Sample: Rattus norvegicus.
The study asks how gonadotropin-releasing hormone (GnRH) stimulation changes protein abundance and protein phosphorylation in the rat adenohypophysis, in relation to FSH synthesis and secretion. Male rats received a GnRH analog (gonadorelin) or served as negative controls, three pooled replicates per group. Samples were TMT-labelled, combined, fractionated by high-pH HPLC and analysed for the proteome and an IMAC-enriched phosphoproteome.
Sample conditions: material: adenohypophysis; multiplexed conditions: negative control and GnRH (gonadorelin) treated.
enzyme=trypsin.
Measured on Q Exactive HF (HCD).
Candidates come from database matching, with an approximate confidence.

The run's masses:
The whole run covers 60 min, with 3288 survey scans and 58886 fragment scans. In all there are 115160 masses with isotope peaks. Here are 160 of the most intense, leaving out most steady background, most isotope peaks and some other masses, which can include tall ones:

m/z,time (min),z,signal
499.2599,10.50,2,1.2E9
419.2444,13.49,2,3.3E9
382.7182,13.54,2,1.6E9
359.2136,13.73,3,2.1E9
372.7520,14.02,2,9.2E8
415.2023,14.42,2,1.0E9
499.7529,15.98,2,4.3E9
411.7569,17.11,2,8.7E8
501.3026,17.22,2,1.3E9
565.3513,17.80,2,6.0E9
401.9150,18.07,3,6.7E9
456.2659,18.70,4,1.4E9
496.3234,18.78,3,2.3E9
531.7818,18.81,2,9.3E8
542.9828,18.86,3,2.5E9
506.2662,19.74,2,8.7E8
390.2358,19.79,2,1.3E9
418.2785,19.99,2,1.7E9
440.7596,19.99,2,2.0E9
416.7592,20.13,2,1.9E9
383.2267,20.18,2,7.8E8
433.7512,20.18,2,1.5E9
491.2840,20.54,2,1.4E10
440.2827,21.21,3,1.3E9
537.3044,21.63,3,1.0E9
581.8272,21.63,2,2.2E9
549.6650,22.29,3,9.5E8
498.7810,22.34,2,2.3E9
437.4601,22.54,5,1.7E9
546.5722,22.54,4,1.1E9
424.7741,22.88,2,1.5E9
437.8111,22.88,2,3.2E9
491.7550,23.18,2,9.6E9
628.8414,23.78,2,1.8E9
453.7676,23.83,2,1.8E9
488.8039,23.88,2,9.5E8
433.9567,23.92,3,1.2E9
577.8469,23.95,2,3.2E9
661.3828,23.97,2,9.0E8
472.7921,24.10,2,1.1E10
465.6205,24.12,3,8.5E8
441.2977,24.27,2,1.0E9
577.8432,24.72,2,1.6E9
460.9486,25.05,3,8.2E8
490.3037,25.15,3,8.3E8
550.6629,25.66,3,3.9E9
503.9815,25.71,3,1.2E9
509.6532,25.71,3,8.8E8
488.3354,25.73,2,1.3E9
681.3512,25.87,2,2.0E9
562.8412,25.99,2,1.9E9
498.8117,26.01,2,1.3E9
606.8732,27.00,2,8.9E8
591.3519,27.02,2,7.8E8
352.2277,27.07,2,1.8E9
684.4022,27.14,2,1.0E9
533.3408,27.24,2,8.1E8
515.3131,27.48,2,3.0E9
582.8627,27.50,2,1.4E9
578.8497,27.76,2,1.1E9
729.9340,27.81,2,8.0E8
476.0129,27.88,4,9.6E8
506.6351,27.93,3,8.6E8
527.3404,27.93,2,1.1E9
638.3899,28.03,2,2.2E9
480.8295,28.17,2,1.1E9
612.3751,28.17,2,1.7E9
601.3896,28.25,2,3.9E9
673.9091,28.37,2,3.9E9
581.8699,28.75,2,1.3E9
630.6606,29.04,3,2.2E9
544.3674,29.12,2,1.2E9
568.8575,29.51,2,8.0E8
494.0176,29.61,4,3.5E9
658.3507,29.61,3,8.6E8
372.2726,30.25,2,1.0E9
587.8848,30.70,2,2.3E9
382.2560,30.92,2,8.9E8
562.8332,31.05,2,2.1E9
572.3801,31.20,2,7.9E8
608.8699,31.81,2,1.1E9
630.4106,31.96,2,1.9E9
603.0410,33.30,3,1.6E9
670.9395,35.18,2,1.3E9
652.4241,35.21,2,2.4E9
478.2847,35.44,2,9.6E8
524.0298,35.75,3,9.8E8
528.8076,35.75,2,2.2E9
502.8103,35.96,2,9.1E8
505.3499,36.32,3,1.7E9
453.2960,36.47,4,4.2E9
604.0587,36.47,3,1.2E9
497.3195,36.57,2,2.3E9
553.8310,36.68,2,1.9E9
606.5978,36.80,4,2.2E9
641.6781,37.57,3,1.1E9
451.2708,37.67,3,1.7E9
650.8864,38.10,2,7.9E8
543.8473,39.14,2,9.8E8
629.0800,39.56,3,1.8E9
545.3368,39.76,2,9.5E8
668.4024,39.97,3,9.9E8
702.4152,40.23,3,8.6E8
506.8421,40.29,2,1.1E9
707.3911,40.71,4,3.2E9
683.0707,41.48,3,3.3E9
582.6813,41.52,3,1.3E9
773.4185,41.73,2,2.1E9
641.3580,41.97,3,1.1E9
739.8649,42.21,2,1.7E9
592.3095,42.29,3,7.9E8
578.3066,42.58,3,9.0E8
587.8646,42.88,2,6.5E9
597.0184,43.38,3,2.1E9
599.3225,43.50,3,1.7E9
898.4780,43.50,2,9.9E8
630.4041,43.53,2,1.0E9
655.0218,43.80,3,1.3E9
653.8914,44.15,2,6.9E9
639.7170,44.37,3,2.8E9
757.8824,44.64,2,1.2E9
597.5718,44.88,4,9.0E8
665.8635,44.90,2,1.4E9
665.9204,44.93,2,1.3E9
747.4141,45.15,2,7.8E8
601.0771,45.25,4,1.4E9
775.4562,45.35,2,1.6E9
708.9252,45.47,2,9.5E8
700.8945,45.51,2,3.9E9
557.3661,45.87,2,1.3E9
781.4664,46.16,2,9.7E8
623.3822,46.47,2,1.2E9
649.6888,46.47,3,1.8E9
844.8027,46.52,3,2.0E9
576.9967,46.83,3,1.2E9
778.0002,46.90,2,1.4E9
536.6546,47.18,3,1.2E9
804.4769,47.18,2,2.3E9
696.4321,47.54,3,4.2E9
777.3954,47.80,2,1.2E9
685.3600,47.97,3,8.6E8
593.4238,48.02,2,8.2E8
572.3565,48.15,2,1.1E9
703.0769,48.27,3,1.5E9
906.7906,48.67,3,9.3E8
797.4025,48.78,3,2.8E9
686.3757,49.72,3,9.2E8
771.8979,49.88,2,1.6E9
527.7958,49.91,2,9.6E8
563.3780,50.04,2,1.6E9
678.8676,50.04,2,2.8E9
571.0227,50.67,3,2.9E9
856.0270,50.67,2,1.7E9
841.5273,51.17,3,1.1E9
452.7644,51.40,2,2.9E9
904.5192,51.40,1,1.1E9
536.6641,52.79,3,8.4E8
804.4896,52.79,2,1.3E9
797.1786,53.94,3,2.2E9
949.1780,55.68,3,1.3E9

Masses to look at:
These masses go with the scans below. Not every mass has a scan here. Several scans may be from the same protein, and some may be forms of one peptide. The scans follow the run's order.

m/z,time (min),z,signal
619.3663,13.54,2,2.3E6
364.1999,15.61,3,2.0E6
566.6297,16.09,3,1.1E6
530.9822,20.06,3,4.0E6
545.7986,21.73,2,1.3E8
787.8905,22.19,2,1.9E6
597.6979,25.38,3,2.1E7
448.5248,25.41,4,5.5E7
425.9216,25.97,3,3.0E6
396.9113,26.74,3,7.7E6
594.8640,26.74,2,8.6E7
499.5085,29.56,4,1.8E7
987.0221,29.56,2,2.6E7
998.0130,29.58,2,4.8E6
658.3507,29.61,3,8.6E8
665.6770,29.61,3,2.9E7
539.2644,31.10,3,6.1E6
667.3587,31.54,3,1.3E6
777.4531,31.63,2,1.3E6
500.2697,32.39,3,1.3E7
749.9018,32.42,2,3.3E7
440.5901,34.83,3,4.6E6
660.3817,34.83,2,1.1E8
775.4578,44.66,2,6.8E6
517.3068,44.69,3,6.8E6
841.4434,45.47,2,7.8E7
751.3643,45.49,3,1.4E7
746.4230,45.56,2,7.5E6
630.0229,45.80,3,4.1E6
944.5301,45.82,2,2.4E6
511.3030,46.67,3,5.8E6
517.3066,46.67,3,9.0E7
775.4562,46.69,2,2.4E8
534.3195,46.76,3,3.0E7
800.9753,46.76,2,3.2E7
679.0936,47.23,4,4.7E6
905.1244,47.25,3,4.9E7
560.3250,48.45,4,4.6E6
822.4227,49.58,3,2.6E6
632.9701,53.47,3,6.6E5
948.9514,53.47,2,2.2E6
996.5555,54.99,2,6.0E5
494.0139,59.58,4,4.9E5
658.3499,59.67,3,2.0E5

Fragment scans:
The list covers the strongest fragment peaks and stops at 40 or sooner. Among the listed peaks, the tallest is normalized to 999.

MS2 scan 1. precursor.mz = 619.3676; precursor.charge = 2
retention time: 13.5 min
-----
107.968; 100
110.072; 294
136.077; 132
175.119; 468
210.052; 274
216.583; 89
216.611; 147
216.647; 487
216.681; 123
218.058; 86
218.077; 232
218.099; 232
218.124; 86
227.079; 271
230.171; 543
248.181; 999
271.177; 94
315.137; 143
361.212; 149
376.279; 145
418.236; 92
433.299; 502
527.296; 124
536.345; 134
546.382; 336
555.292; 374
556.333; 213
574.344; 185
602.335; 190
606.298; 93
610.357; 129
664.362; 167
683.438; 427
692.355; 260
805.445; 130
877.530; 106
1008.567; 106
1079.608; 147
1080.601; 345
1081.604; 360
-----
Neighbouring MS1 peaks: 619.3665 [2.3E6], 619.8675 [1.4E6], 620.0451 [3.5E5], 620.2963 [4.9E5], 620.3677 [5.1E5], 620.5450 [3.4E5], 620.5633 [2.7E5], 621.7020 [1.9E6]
Peak annotations:
Imm-H	110.07
intact tag	230.17
b1	361.21
y1	376.28
b2	418.24
y2	433.30
a3	527.30
y3	546.38
b3	555.29
precursor-18(2+)	610.36
a4	664.36
y4	683.44
b4	692.36
b5	805.45
y6	877.53
Top candidate: (tmt)-MGHHLGK(tmt), 99%

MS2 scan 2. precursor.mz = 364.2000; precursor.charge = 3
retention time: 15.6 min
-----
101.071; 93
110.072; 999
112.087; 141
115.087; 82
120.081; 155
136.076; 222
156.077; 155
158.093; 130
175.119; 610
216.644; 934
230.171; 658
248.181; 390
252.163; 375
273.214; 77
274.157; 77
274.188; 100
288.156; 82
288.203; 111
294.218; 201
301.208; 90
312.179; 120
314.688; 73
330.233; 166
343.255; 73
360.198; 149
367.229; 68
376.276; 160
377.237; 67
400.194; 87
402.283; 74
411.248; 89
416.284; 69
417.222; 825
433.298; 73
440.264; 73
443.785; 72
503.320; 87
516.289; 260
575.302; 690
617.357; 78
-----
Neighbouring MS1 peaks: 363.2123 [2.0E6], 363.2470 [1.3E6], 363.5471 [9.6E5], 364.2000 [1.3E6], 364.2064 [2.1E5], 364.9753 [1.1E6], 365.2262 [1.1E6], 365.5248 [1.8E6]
Peak annotations:
Imm-Q	101.07
Imm-R-17	112.09
y1-17	158.09
y1	175.12
intact tag	230.17
y3	360.20
y4-17	400.19
y4	417.22
y5	516.29
b3	575.30
Top candidate: (tmt)-MVDVGGQR, 90%

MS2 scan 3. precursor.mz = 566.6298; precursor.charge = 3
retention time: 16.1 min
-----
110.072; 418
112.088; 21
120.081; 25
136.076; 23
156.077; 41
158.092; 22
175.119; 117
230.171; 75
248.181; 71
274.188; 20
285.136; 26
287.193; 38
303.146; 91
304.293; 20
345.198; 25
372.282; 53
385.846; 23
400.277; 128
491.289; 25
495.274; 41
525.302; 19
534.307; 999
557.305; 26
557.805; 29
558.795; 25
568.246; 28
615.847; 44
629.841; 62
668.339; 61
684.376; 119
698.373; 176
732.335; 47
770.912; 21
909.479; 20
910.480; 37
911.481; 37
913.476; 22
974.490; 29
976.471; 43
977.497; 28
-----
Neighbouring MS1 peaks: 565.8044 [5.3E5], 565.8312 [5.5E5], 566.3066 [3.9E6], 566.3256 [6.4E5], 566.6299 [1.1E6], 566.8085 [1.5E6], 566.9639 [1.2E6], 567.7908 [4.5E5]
Peak annotations:
Imm-H	110.07
Imm-R-17	112.09
Imm-F	120.08
Imm-Y	136.08
intact tag	230.17
y2-18	285.14
y2	303.15
b1	345.20
b8(2+)	629.84
b9(2+)	698.37
Top candidate: (tmt)-DQQQRPLYHHF, 30%

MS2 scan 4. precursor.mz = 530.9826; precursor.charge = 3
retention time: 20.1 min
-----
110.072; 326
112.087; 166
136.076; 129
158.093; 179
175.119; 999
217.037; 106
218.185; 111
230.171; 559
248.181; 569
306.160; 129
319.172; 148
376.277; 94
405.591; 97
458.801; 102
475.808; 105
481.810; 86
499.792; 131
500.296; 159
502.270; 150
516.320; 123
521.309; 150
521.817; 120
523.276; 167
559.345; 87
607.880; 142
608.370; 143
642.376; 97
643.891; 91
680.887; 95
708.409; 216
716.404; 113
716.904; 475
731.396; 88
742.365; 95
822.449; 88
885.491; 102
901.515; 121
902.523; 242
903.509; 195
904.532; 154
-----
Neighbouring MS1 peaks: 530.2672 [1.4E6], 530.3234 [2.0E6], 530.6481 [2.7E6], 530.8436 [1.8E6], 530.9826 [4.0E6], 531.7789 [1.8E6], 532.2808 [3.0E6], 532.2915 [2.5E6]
Peak annotations: no assignments
Top candidate: unknown

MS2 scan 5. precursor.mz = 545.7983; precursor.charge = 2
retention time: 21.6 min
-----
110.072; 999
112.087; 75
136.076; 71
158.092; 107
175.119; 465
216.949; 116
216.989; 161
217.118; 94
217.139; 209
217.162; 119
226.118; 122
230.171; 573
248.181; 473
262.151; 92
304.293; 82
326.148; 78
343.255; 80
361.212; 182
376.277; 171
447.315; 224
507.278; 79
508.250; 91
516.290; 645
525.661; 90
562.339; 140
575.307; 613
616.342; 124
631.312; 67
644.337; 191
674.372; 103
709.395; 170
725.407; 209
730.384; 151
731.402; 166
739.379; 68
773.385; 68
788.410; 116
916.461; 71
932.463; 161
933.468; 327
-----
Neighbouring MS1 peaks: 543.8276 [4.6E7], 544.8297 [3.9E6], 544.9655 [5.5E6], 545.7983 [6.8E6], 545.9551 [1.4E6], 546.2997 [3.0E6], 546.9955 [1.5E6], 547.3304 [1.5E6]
Same neutral mass as scan 2, at another charge, but 6 min later. Shared peaks include that scan's b3, y1 and y5.
Peak annotations:
Imm-R-17	112.09
y1-17	158.09
y1	175.12
intact tag	230.17
b1	361.21
y5	516.29
b3	575.31
y6	631.31
b4	674.37
y7	730.38
b5	731.40
b6	788.41
b7	916.46
Top candidate: (tmt)-MVDVGGQR, 99%

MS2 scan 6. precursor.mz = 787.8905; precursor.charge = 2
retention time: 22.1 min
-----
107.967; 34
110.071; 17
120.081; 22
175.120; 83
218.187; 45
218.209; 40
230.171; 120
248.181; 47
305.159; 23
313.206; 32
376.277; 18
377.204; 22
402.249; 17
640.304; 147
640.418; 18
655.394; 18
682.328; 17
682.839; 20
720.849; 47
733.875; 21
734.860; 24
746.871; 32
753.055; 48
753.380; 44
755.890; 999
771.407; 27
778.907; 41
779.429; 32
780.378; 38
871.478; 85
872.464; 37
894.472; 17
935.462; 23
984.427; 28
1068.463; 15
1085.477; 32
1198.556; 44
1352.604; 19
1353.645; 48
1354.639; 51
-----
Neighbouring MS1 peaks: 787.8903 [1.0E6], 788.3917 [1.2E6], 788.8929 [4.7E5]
Peak annotations:
Imm-F	120.08
y1	175.12
intact tag	230.17
y2-17	305.16
b1	377.20
y6	640.30
b4-64	655.39
b6	935.46
y9	984.43
y10-17	1068.46
y10	1085.48
y11	1198.56
Top candidate: (tmt)-M(ox)LTQTDSSGSFR, 90%

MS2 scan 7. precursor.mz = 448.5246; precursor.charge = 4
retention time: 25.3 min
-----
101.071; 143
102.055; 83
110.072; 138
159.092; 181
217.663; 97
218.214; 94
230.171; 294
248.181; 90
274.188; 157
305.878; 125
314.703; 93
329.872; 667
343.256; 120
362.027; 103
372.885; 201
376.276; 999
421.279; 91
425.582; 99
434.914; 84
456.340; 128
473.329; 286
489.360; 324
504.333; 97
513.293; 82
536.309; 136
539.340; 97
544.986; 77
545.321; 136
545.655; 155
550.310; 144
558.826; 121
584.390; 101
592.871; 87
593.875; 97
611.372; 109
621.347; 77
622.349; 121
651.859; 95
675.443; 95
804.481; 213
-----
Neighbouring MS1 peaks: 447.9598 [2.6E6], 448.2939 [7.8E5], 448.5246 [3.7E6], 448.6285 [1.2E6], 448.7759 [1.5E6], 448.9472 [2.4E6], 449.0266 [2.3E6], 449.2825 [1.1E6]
Peak annotations:
Imm-E	102.06
Imm-W	159.09
intact tag	230.17
b4(3+)	329.87
b5(3+)	372.89
y1	376.28
b6(3+)	434.91
y2	489.36
b5-17(2+)	550.31
b5(2+)	558.83
b6(2+)	651.86
y3	675.44
y4	804.48
Top candidate: (tmt)-RK(tmt)EDEWIK(tmt), 95%

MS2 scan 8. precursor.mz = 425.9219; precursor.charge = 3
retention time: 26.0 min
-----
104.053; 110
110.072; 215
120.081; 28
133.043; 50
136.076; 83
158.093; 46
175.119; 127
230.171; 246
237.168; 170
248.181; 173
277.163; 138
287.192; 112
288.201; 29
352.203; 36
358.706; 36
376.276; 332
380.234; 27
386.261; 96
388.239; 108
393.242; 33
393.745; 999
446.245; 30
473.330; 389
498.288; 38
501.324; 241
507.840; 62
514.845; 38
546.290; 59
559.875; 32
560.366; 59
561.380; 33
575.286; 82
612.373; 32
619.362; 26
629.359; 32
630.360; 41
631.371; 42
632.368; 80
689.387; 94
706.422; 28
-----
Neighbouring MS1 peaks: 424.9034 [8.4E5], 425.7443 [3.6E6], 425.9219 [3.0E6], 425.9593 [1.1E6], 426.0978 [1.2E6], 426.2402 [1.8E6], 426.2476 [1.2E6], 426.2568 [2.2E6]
Peak annotations:
Imm-M	104.05
intact tag	230.17
y2(2+)	237.17
y1	376.28
b2	388.24
y2	473.33
b3	501.32
b4	632.37
b5	689.39
Top candidate: (tmt)-SAIMGNPK(tmt), 99%

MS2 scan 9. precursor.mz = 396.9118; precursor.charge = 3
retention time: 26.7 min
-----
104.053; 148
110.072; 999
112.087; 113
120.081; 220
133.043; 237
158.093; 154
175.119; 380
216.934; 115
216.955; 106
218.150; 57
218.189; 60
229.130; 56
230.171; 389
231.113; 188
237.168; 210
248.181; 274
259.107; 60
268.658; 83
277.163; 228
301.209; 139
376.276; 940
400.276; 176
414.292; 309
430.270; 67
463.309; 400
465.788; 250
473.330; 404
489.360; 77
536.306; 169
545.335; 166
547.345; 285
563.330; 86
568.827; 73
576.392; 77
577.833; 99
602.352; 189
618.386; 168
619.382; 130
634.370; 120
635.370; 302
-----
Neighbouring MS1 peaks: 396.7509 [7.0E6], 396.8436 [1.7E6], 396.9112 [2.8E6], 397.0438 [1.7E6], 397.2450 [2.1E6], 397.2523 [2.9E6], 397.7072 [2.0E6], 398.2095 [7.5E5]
Against scan 8, the neutral mass is about 87.03 Da lighter. Shared peaks include scan 8's y1, y2 and y2(2+). Shifted by that mass: scan 8's b2 to 301.21 (b1 here), b3 to 414.29 (b2 here), b4 to 545.34 (b3 here), b5 to 602.35 (b4 here).
Peak annotations:
Imm-M	104.05
intact tag	230.17
y2(2+)	237.17
b1	301.21
y1	376.28
b2	414.29
y2	473.33
b3	545.34
b4	602.35
Top candidate: (tmt)-AIMGNPK(tmt), 99%

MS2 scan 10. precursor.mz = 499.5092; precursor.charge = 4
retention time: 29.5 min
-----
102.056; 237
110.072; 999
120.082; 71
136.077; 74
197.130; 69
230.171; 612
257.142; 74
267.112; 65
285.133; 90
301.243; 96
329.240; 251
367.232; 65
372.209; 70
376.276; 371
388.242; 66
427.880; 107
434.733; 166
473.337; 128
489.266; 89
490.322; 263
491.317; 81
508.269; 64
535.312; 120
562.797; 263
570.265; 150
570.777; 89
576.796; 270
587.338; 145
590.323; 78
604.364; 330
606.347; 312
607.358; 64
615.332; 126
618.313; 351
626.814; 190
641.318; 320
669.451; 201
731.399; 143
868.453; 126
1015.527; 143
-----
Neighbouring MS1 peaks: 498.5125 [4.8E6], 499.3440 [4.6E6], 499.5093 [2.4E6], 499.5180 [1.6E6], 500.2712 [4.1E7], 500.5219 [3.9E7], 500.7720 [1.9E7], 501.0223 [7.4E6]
Peak annotations:
Imm-E	102.06
Imm-H	110.07
Imm-F	120.08
intact tag	230.17
y2(2+)	257.14
b5(2+)	372.21
y1	376.28
b2	388.24
b3	535.31
y7(2+)	570.27
b4	606.35
y8(2+)	626.81
Top candidate: (tmt)-GTFAHLSELHC(cam)DK(tmt), carrying a sodium ion in place of a proton (+21.982 Da) at an undetermined site, 90%

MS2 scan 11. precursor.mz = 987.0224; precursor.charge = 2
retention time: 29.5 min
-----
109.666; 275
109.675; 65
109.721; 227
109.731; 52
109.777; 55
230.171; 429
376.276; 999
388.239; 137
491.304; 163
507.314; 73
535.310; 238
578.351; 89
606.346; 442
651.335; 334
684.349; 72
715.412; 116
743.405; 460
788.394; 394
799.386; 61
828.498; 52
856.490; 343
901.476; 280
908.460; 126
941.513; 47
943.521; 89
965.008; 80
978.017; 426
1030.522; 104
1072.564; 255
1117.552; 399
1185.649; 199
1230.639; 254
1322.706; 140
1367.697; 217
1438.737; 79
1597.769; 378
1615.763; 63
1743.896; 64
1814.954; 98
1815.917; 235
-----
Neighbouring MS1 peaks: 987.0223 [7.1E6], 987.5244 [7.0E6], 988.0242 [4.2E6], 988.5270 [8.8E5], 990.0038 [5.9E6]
Relative to scan 10, this peptide measures about 21.98 Da lighter. The peaks in common include that scan's b2, b3, b4 and y1.
Peak annotations:
intact tag	230.17
y1	376.28
b2	388.24
y2	491.30
a3	507.31
b3	535.31
a4	578.35
b4	606.35
y3	651.34
y9(2+)	684.35
a5	715.41
b5	743.41
y4	788.39
b12(2+)	799.39
a6	828.50
b6	856.49
y5	901.48
b7	943.52
precursor-18(2+)	978.02
y6	1030.52
b8	1072.56
y7	1117.55
b9	1185.65
y8	1230.64
b10	1322.71
y9	1367.70
y10	1438.74
b12	1597.77
Top candidate: (tmt)-GTFAHLSELHC(cam)DK(tmt), 99%

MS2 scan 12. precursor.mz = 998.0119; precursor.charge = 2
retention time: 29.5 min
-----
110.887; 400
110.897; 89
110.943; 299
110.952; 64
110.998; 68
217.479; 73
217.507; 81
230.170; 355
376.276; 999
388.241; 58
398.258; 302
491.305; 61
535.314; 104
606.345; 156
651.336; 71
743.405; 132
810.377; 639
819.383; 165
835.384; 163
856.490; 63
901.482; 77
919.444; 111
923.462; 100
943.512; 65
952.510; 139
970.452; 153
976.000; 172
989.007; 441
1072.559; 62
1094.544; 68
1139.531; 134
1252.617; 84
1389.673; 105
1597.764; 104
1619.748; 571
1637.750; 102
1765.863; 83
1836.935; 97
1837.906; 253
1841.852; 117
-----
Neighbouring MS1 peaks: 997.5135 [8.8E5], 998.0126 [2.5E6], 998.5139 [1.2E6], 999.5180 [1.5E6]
Peak annotations: no assignments
Top candidate: unknown

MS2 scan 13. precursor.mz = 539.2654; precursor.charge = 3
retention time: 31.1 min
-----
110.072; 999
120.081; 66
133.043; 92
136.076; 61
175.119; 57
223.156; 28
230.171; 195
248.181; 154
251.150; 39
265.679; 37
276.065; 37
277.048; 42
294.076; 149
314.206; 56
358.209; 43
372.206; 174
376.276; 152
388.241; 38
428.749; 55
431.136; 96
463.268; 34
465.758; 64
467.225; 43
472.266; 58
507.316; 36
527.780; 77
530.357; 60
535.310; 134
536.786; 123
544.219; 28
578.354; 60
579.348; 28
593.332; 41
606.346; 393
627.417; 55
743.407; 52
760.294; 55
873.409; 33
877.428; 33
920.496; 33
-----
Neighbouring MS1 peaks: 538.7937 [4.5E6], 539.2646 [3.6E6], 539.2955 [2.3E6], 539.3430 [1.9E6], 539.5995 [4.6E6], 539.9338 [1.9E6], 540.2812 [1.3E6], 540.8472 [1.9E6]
Relative to scan 11, this peptide measures about 357.26 Da lighter. The peaks in common include scan 11's b2, b3, b4 and b5. Shifted by that mass: scan 11's y3 to 294.08 (y2 here), y4 to 431.14 (y3 here), y5 to 544.22 (y4 here), y7 to 760.29 (y6 here).
Peak annotations:
Imm-H	110.07
Imm-F	120.08
Imm-C(cam)	133.04
int HL-28	223.16
intact tag	230.17
int HL	251.15
y2-18	276.07
y2	294.08
b5(2+)	372.21
b2	388.24
b6(2+)	428.75
y3	431.14
int HLSE	467.23
b7(2+)	472.27
a3	507.32
b8-18(2+)	527.78
b3	535.31
b8(2+)	536.79
y4	544.22
a4	578.35
b9(2+)	593.33
b4	606.35
b5	743.41
y6	760.29
Top candidate: (tmt)-GTFAHLSELHC(cam)D, 99%

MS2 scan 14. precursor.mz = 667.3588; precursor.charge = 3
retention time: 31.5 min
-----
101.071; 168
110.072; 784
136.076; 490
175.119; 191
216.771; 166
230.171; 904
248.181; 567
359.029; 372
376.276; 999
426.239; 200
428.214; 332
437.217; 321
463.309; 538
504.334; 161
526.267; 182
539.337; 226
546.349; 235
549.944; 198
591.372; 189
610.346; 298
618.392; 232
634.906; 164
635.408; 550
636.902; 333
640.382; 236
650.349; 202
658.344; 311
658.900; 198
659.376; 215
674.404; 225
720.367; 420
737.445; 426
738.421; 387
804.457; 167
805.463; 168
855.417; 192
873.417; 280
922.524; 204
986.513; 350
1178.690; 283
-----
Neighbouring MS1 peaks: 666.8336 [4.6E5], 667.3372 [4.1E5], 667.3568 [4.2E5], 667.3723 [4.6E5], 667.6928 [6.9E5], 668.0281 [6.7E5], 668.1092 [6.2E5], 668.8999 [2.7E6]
Peak annotations:
Imm-Q	101.07
Imm-Y	136.08
intact tag	230.17
y1	376.28
y2	463.31
y3-64	546.35
y3	610.35
b4	658.34
y4-64	674.40
b6-18	855.42
b6	873.42
b7	986.51
Top candidate: (tmt)-DNAQNTLYLQM(ox)SK(tmt), 99%

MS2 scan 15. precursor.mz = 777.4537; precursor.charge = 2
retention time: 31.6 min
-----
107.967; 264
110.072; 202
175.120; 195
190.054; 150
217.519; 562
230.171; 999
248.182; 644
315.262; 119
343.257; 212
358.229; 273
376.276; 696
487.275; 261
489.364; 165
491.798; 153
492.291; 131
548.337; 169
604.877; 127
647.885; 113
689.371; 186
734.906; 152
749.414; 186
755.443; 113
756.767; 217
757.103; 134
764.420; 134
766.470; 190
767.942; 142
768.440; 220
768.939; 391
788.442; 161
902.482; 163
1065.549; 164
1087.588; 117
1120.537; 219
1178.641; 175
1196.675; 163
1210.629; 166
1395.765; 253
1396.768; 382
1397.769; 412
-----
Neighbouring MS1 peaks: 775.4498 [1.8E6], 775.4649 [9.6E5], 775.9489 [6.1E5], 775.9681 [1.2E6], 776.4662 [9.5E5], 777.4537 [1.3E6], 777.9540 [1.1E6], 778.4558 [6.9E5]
Peak annotations:
intact tag	230.17
b1	358.23
y1	376.28
b2	487.28
y2	489.36
b4	689.37
y4	766.47
precursor-18(2+)	768.44
precursor-17(2+)	768.94
b5	788.44
b6	902.48
b7	1065.55
b8	1178.64
y8	1196.68
Top candidate: (tmt)-QETTVNYLK(tmt), 99%

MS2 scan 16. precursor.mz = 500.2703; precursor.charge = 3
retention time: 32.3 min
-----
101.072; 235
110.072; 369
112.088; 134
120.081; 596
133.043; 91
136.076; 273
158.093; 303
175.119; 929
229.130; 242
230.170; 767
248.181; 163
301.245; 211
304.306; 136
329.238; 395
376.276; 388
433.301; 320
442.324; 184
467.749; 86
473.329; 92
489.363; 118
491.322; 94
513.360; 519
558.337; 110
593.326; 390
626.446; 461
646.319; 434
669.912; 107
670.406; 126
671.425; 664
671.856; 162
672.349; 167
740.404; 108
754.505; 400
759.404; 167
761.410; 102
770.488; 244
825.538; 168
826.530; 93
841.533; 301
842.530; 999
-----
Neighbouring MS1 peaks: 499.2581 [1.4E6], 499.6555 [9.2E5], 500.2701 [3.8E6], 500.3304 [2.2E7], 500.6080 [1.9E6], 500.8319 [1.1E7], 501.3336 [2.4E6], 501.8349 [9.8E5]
Peak annotations:
Imm-Q	101.07
Imm-F	120.08
Imm-C(cam)	133.04
intact tag	230.17
y1	376.28
y2	433.30
y3	593.33
b4	646.32
y4	740.40
b5	759.40
Top candidate: (tmt)-AC(cam)GQIFC(cam)GK(tmt), 99%

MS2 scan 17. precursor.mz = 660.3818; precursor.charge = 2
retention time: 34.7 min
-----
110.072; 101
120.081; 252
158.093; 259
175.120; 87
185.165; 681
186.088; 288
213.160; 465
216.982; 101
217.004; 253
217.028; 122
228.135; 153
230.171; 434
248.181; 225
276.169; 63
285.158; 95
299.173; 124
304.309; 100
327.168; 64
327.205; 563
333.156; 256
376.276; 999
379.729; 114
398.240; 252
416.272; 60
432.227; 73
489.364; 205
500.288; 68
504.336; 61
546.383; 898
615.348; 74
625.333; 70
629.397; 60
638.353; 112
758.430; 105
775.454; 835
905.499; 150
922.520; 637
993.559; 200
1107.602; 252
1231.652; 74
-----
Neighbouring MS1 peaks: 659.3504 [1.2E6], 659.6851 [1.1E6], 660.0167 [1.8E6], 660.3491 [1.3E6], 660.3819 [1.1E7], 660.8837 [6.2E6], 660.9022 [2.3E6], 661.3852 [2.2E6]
Peak annotations:
Imm-F	120.08
int NA-28	158.09
a2	185.17
int NA	186.09
b2	213.16
int IN	228.14
intact tag	230.17
int INA	299.17
b3	327.21
int NAF	333.16
y1	376.28
b4	398.24
y2	489.36
y3	546.38
y5-17	758.43
y5	775.45
y6-17	905.50
y6	922.52
y7	993.56
y8	1107.60
Top candidate: VINAFNDGLK(tmt), 99%

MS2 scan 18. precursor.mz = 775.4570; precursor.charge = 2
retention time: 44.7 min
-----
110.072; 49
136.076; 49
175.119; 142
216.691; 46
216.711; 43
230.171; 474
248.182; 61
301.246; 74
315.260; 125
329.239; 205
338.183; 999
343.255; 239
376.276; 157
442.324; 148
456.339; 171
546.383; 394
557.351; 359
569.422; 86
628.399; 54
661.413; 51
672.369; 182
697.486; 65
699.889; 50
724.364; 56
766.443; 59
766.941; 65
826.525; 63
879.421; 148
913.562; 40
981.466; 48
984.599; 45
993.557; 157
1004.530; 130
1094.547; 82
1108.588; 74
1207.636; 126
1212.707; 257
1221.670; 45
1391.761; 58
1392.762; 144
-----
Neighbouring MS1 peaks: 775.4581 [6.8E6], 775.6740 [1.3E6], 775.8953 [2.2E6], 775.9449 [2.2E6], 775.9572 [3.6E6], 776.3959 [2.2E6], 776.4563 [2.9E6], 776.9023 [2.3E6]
Relative to scan 17, the neutral mass is about 230.15 Da heavier. Recurring here: scan 17's y1, y3 and y7. Moved by the same mass: that scan's b3 to 557.35.
Peak annotations:
intact tag	230.17
a1	301.25
b1	329.24
y1	376.28
b2	442.32
y3	546.38
b3	557.35
y4	661.41
precursor-18(2+)	766.44
precursor-17(2+)	766.94
y7	993.56
b7	1004.53
y8	1108.59
y9	1221.67
Top candidate: (tmt)-VIN(deam)AFNDGLK(tmt), 99%

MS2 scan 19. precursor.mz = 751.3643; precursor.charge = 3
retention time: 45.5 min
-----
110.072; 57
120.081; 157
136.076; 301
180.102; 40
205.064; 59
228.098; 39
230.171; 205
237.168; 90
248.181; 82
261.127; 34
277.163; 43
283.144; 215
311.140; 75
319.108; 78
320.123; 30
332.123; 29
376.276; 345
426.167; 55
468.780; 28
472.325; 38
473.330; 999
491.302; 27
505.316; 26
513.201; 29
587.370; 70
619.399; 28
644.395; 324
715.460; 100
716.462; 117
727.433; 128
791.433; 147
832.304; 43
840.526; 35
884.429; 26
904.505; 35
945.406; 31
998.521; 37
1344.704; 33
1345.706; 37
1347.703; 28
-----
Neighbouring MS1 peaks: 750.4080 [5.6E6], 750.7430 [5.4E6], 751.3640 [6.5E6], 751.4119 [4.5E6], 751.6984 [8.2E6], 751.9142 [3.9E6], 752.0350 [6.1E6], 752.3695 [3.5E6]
Compared with scan 8, this peptide measures about 976.33 Da heavier. Shared peaks include that scan's y1, y2 and y2(2+).
Peak annotations:
Imm-F	120.08
Imm-Y	136.08
int M(ox)G	205.06
intact tag	230.17
y2(2+)	237.17
int IM(ox)	261.13
a2	283.14
b2	311.14
int M(ox)GN	319.11
int FGD	320.12
y1	376.28
b3	426.17
y2	473.33
b4	513.20
y3	587.37
y4	644.40
y5-64	727.43
y5	791.43
b7	832.30
y6	904.51
b8	945.41
Top candidate: YFDSFGDLSSASAIM(ox)GNPK(tmt), 99%

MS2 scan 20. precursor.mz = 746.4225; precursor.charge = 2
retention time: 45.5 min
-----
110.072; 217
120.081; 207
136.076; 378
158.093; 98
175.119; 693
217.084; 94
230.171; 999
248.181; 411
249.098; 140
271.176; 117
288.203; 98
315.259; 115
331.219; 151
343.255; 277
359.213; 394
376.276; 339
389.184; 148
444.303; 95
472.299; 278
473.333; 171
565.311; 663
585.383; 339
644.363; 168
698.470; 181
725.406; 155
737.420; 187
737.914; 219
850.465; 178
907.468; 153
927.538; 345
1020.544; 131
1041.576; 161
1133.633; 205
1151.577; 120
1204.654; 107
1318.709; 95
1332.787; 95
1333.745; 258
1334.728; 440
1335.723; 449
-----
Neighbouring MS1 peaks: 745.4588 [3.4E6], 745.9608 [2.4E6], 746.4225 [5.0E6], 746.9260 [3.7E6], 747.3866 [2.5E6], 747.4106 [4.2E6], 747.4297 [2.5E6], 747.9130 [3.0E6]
Peak annotations:
Imm-Y	136.08
y1-17	158.09
y1	175.12
intact tag	230.17
y2-17	271.18
y2	288.20
a1	331.22
b1	359.21
y6-17(2+)	389.18
a2	444.30
b2	472.30
y4	565.31
b3	585.38
b4	698.47
precursor-18(2+)	737.42
precursor-17(2+)	737.91
y7	907.47
b6	927.54
y8	1020.54
b7	1041.58
y9	1133.63
b8	1204.65
Top candidate: (tmt)-ELLLNDNYLR, 99%

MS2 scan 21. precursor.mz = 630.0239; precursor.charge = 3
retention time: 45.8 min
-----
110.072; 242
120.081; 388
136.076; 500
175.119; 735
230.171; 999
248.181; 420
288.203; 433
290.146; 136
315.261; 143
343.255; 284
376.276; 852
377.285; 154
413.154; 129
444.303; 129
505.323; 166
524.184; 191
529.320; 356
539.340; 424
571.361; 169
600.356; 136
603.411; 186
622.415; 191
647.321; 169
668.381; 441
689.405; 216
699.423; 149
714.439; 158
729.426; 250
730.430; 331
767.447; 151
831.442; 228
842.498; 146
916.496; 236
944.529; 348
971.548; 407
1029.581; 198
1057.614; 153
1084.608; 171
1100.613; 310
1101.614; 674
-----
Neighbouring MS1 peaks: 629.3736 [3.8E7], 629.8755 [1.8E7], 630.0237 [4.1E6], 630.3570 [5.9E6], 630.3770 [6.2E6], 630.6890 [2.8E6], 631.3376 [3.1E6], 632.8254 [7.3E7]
Peak annotations:
Imm-Y	136.08
intact tag	230.17
a1	315.26
b1	343.26
y1	376.28
y2	539.34
b3	571.36
y3	668.38
b4	699.42
y4	831.44
b7	944.53
b8	1057.61
Top candidate: (tmt)-LLDQSTGLYEYK(tmt), 99%

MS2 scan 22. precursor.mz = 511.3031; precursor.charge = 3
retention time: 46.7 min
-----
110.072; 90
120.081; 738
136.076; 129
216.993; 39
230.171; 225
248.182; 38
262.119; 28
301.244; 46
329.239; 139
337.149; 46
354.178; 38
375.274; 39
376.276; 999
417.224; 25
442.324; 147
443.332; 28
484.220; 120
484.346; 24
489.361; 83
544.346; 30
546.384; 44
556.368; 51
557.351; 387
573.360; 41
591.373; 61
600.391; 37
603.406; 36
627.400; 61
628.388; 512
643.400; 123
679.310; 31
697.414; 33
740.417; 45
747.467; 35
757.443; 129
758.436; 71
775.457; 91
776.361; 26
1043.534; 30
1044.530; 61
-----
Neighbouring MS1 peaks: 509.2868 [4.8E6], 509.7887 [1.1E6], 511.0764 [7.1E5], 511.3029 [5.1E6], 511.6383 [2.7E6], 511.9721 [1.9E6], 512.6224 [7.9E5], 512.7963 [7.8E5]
Peak annotations:
Imm-F	120.08
intact tag	230.17
a1	301.24
b1	329.24
y1	376.28
b2	442.32
y2	489.36
y3	546.38
b3	556.37
b4	627.40
y4	643.40
y5-18	740.42
b5-17	757.44
b8	1043.53
Top candidate: (tmt)-VINAFDD(-h2o)GLK(tmt), 85%

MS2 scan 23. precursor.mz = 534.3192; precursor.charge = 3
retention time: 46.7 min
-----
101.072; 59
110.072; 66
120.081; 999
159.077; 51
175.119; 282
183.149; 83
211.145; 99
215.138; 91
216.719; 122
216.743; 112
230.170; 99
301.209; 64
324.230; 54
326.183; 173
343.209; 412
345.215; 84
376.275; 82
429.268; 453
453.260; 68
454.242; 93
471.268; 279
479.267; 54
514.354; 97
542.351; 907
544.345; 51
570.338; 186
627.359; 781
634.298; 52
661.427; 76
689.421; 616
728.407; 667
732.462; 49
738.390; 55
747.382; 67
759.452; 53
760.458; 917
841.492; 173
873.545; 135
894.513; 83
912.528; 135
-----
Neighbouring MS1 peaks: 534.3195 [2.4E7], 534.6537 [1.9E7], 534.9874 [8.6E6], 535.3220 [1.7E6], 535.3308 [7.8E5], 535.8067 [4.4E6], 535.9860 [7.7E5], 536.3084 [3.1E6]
Peak annotations:
Imm-Q	101.07
Imm-F	120.08
int TG	159.08
y1	175.12
int LT	215.14
intact tag	230.17
b1	301.21
y3-17	326.18
y3	343.21
b2	429.27
y4-18	453.26
y4-17	454.24
y4	471.27
a3	514.35
b3	542.35
y5	570.34
y6	627.36
a4	661.43
b4	689.42
y7	728.41
a5	732.46
b5	760.46
y8	841.49
b6	873.55
y9-18	894.51
y9	912.53
Top candidate: (tmt)-AQLFALTGVQPAR, 99%

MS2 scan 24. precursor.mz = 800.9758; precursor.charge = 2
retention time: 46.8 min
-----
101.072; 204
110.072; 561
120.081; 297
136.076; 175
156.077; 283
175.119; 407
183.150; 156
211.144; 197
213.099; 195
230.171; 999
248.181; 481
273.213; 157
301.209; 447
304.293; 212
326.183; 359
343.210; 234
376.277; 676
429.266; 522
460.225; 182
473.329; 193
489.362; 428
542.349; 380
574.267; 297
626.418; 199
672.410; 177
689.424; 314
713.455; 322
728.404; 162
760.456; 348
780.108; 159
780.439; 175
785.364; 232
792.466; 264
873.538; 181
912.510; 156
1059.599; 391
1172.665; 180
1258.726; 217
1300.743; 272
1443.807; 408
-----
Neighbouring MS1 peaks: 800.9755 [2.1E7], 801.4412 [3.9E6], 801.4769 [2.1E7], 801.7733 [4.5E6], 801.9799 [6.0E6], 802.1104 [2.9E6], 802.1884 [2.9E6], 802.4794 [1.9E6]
Same neutral mass as scan 23, at another charge and at about the same time. Shared peaks include that scan's b3, b4, b5, b6, y1, y3, y7 and y9.
Peak annotations:
Imm-Q	101.07
Imm-F	120.08
y1	175.12
intact tag	230.17
a1	273.21
b1	301.21
y3-17	326.18
y3	343.21
b2	429.27
b3	542.35
b4	689.42
y7	728.40
b5	760.46
precursor-17(2+)	792.47
b6	873.54
y9	912.51
y10	1059.60
y11	1172.67
b10	1258.73
y12	1300.74
Top candidate: (tmt)-AQLFALTGVQPAR, 99%

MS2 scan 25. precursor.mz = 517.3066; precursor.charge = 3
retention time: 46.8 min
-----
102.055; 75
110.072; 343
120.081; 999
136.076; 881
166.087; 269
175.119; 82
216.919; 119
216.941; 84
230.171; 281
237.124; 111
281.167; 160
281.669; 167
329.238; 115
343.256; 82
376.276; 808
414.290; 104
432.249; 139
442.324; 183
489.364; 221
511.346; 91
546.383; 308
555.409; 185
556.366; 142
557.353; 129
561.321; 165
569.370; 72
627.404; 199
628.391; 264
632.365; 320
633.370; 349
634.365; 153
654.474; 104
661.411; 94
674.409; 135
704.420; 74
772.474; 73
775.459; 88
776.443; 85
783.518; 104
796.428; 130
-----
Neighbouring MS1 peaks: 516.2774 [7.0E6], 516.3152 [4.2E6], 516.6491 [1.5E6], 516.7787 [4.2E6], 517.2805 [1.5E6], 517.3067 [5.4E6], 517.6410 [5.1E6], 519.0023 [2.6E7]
Against scan 22, this peptide measures about 18.01 Da heavier. The peaks in common include that scan's b1, b2, b3, b4, y1, y2 and y3. Shifted by that mass: scan 22's y4 to 661.41.
Peak annotations:
Imm-F	120.08
intact tag	230.17
b1	329.24
y1	376.28
b2	442.32
y2	489.36
y3	546.38
b3	556.37
b4	627.40
y4	661.41
precursor(2+)	775.46
y5	776.44
Top candidate: (tmt)-VINAFDDGLK(tmt), 99%

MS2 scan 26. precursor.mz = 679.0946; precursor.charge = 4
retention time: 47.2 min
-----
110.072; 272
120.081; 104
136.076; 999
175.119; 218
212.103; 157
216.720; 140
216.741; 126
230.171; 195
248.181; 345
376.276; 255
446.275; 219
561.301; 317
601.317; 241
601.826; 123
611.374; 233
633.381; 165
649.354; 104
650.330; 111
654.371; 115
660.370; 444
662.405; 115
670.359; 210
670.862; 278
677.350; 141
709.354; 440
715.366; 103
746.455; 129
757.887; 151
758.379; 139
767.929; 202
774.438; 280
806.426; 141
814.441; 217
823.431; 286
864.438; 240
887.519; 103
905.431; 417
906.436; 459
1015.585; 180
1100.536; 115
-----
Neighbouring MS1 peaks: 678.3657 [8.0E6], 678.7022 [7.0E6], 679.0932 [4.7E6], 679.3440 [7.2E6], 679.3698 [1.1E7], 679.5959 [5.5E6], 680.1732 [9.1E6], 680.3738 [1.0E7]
Peak annotations:
Imm-H	110.07
Imm-F	120.08
Imm-Y	136.08
y1	175.12
intact tag	230.17
y4	446.28
y5	561.30
y6	660.37
b11(2+)	709.35
b12(2+)	757.89
y7	823.43
b14(2+)	864.44
y9	1100.54
Top candidate: (tmt)-FVDGLM(ox)IHSGDPVNYYVDTAVR, 90%

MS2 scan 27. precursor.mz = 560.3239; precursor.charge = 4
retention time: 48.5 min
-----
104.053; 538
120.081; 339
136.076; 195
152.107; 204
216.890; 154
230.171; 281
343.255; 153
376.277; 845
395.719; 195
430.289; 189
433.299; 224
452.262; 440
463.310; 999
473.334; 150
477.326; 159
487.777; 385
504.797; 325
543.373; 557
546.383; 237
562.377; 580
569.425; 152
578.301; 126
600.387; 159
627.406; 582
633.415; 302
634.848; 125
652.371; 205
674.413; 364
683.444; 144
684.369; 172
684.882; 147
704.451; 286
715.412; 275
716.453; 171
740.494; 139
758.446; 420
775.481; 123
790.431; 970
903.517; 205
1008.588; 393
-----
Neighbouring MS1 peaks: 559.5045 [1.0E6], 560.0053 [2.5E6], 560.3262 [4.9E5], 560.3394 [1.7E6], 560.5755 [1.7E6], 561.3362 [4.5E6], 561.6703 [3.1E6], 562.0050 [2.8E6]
Relative to scan 1, the neutral mass is about 1000.55 Da heavier. The peaks in common include that scan's y1, y2, y3 and y4.
Peak annotations:
Imm-M	104.05
intact tag	230.17
b1	343.26
y1	376.28
y2	433.30
y3	546.38
y8(2+)	578.30
b4	627.41
y9(2+)	634.85
y4	683.44
b5	758.45
Top candidate: (tmt)-LLGNMIVIMM(ox)GHHLGK(tmt), 50% or (tmt)-LLGNMIVIM(ox)MGHHLGK(tmt), 45%

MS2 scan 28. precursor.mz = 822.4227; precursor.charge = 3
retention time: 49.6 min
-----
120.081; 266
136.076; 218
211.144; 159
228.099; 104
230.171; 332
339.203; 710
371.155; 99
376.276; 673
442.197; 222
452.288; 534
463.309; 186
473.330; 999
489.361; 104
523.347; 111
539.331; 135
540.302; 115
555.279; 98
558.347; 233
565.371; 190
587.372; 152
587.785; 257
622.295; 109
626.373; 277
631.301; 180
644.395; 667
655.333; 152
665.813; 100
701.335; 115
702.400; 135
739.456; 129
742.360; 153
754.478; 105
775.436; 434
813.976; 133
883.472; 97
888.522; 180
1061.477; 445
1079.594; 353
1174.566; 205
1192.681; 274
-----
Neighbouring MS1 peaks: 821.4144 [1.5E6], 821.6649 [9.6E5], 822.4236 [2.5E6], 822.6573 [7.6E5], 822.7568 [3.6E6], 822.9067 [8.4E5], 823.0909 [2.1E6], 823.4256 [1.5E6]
Against scan 19, the neutral mass is about 213.18 Da heavier. Recurring here: that scan's y1, y2, y3 and y4.
Peak annotations:
Imm-F	120.08
Imm-Y	136.08
intact tag	230.17
y1	376.28
y2	473.33
b2	540.30
y3	587.37
y4	644.40
b3	655.33
b4	742.36
y5	775.44
y6	888.52
b7	1061.48
b8	1174.57
Top candidate: (tmt)-YFDSFGDLSSASAIMGNPK(tmt), 99%

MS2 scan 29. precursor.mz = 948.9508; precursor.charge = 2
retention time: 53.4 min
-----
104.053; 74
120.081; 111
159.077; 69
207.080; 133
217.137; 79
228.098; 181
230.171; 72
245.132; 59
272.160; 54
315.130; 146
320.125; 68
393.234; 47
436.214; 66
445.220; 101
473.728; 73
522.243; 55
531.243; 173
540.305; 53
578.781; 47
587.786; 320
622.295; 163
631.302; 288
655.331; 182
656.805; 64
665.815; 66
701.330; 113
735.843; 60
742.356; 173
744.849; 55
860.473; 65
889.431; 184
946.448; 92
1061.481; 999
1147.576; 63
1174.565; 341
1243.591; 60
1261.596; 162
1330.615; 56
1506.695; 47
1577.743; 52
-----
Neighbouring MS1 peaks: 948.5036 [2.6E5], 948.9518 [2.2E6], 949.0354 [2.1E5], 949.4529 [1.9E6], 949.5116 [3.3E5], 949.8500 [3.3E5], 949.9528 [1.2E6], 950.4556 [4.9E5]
Against scan 28, the neutral mass is about 568.36 Da lighter. Recurring here: scan 28's b2, b3, b4, b7 and b8. Shifted by that mass: scan 28's y5 to 207.08 (y2 here).
Peak annotations:
Imm-M	104.05
Imm-F	120.08
int SA	159.08
y2	207.08
int IM-28	217.14
intact tag	230.17
int IM	245.13
int SAI	272.16
int FGD	320.13
b1	393.23
b2	540.31
b3	655.33
b4	742.36
b5	889.43
b6	946.45
b7	1061.48
b8	1174.57
b9-18	1243.59
b9	1261.60
b10-18	1330.62
b12	1506.70
b13	1577.74
Top candidate: (tmt)-YFDSFGDLSSASAIMG, 99%

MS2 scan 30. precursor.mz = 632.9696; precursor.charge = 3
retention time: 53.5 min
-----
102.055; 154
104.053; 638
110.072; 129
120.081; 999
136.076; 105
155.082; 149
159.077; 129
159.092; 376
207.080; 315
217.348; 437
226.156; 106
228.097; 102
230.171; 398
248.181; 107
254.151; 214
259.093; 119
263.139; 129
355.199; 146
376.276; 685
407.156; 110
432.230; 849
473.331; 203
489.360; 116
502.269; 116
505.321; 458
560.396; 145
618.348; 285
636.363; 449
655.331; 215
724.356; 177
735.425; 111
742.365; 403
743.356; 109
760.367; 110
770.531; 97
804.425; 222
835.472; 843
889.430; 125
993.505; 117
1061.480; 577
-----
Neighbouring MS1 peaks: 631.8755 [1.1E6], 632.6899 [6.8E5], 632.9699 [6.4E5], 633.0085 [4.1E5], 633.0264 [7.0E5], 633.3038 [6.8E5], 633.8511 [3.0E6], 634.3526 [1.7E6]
The same neutral mass as scan 29, in a different charge state and at about the same time. Shared peaks include that scan's b3, b4, b5, b7 and y2.
Peak annotations:
Imm-M	104.05
Imm-F	120.08
Imm-Y	136.08
y2	207.08
intact tag	230.17
int DSFG	407.16
b3	655.33
b4-18	724.36
b4	742.37
b5	889.43
b7	1061.48
Top candidate: (tmt)-YFDSFGDLSSASAIMG, 90%

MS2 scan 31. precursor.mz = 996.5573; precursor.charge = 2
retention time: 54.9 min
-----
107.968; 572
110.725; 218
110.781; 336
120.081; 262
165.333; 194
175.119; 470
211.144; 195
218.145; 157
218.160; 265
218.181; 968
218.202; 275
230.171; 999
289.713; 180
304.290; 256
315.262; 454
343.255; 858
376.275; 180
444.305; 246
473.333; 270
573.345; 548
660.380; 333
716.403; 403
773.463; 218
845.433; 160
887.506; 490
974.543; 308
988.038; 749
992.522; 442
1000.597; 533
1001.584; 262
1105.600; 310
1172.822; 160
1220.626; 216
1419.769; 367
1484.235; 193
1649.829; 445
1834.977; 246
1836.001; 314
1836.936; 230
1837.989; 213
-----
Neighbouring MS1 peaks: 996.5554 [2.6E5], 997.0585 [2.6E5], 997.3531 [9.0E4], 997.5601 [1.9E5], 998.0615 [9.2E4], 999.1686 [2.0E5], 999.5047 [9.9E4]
Peak annotations:
Imm-F	120.08
y1	175.12
intact tag	230.17
a1	315.26
b1	343.26
b2	444.31
b3	573.35
b4	660.38
y6	716.40
b5	773.46
b6	887.51
precursor-17(2+)	988.04
y8	992.52
b7	1000.60
y9	1105.60
y12	1419.77
y14	1649.83
Top candidate: (tmt)-LTESLNIFETIVNNR, 99%

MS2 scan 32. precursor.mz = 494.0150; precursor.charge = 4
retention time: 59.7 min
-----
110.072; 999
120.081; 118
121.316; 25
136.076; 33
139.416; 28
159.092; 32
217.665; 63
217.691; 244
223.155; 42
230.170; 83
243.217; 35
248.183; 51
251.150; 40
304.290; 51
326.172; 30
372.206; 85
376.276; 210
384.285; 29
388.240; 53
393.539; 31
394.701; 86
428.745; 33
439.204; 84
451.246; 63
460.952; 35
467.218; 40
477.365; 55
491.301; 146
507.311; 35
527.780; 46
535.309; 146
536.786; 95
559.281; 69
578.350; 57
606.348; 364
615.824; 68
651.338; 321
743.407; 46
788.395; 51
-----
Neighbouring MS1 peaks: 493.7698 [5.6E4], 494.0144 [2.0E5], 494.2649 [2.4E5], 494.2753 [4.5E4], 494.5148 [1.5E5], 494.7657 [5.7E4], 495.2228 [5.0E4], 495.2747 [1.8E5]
The same neutral mass as scan 11, at another charge, but 30 min later. Recurring here: that scan's b2, b3, b4, b5, y1, y2, y3 and y4.
Peak annotations:
Imm-H	110.07
Imm-F	120.08
int HL-28	223.16
intact tag	230.17
int HL	251.15
y3(2+)	326.17
b5(2+)	372.21
y1	376.28
b2	388.24
y4(2+)	394.70
b6(2+)	428.75
y5(2+)	451.25
y2	491.30
a3	507.31
b8-18(2+)	527.78
b3	535.31
b8(2+)	536.79
y7(2+)	559.28
a4	578.35
b4	606.35
y8(2+)	615.82
y3	651.34
b5	743.41
y4	788.40
Top candidate: (tmt)-GTFAHLSELHC(cam)DK(tmt), 99%

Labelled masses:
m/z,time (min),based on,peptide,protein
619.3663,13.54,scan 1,(tmt)-MGHHLGK(tmt),a variant or close relative of Hbb
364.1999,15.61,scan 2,(tmt)-MVDVGGQR,Gna13 (or a close relative)
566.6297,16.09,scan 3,(tmt)-DQQQRPLYHHF (only a guess),"Gna13, if the peptide is right"
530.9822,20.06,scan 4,not assigned,-
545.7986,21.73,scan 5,(tmt)-MVDVGGQR,Gna13 (or a close relative)
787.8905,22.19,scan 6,(tmt)-M(ox)LTQTDSSGSFR,Cilp
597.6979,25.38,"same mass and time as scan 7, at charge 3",(tmt)-RK(tmt)EDEWIK(tmt),Usp14
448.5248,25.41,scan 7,(tmt)-RK(tmt)EDEWIK(tmt),Usp14
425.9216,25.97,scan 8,(tmt)-SAIMGNPK(tmt),Hbb (or a close relative)
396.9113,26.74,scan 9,(tmt)-AIMGNPK(tmt),Hbb (or a close relative)
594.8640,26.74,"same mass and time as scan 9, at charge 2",(tmt)-AIMGNPK(tmt),Hbb (or a close relative)
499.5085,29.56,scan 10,(tmt)-GTFAHLSELHC(cam)DK(tmt) with a sodium ion in place of a proton (+21.982 Da) (unlocalised),Hbb (or a close relative)
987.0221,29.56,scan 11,(tmt)-GTFAHLSELHC(cam)DK(tmt),Hbb (or a close relative)
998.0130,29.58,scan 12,not assigned,-
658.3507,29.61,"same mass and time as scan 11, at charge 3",(tmt)-GTFAHLSELHC(cam)DK(tmt),Hbb (or a close relative)
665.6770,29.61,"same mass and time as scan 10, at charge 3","(tmt)-GTFAHLSELHC(cam)DK(tmt) plus a sodium ion in place of a proton (+21.982 Da), site not determined",Hbb (or a close relative)
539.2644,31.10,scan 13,(tmt)-GTFAHLSELHC(cam)D,Hbb (or a close relative)
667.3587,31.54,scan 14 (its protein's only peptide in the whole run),(tmt)-DNAQNTLYLQM(ox)SK(tmt),Ig-like domain-containing protein (A0ABK0M4I6) (rests on one peptide)
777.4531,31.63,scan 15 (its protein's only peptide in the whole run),(tmt)-QETTVNYLK(tmt),Ttc17 (rests on one peptide)
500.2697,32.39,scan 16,(tmt)-AC(cam)GQIFC(cam)GK(tmt),Hgs
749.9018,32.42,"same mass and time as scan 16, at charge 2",(tmt)-AC(cam)GQIFC(cam)GK(tmt),Hgs
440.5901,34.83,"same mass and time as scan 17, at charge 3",VINAFNDGLK(tmt),Hbb (or a close relative)
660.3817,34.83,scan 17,VINAFNDGLK(tmt),Hbb (or a close relative)
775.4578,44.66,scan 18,(tmt)-VIN(deam)AFNDGLK(tmt),Hbb (or a close relative)
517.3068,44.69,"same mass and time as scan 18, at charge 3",(tmt)-VIN(deam)AFNDGLK(tmt),Hbb (or a close relative)
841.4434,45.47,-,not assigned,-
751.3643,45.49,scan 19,YFDSFGDLSSASAIM(ox)GNPK(tmt),Hbb (or a close relative)
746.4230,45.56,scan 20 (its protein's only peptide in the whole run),(tmt)-ELLLNDNYLR,Cnot6l (rests on one peptide)
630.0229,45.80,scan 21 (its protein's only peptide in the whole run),(tmt)-LLDQSTGLYEYK(tmt),Pctp (rests on one peptide)
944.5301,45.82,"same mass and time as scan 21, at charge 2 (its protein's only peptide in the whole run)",(tmt)-LLDQSTGLYEYK(tmt),Pctp (rests on one peptide)
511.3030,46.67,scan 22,(tmt)-VINAFDD(-h2o)GLK(tmt),Hbb (or a close relative)
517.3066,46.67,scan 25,(tmt)-VINAFDDGLK(tmt),Hbb (or a close relative)
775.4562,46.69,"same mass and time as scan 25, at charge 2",(tmt)-VINAFDDGLK(tmt),Hbb (or a close relative)
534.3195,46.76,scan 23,(tmt)-AQLFALTGVQPAR,Usp14
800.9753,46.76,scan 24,(tmt)-AQLFALTGVQPAR,Usp14
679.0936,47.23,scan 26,(tmt)-FVDGLM(ox)IHSGDPVNYYVDTAVR,Rps3
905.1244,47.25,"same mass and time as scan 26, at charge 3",(tmt)-FVDGLM(ox)IHSGDPVNYYVDTAVR,Rps3
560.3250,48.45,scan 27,(tmt)-LLGNMIVIMM(ox)GHHLGK(tmt) (site uncertain),a variant or close relative of Hbb
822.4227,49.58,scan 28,(tmt)-YFDSFGDLSSASAIMGNPK(tmt),Hbb (or a close relative)
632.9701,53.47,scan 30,(tmt)-YFDSFGDLSSASAIMG,Hbb (or a close relative)
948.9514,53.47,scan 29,(tmt)-YFDSFGDLSSASAIMG,Hbb (or a close relative)
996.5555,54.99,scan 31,(tmt)-LTESLNIFETIVNNR,Gna13
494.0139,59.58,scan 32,(tmt)-GTFAHLSELHC(cam)DK(tmt),Hbb (or a close relative)
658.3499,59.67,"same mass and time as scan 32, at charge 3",(tmt)-GTFAHLSELHC(cam)DK(tmt),Hbb (or a close relative)

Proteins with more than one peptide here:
- Scans 1, 8, 9, 10, 11, 13, 17, 18, 19, 22, 25, 27, 28, 29, 30 and 32: 10 peptides of Hemoglobin subunit beta-1 (Hbb, P02091) or of its close relatives.
- Scans 2, 5 and 31: 2 peptides of Guanine nucleotide-binding protein subunit alpha-13 (Gna13, Q6Q7Y5). These scans cover residues 220-227 and 265-279 of its 377 residues. 1 of the peptides could also come from a close relative. Scan 3 may belong here too.
- Scans 7, 23 and 24: 2 peptides of Ubiquitin carboxyl-terminal hydrolase (Usp14, Q5U2N2). These scans cover residues 31-43 and 441-448 of its 493 residues.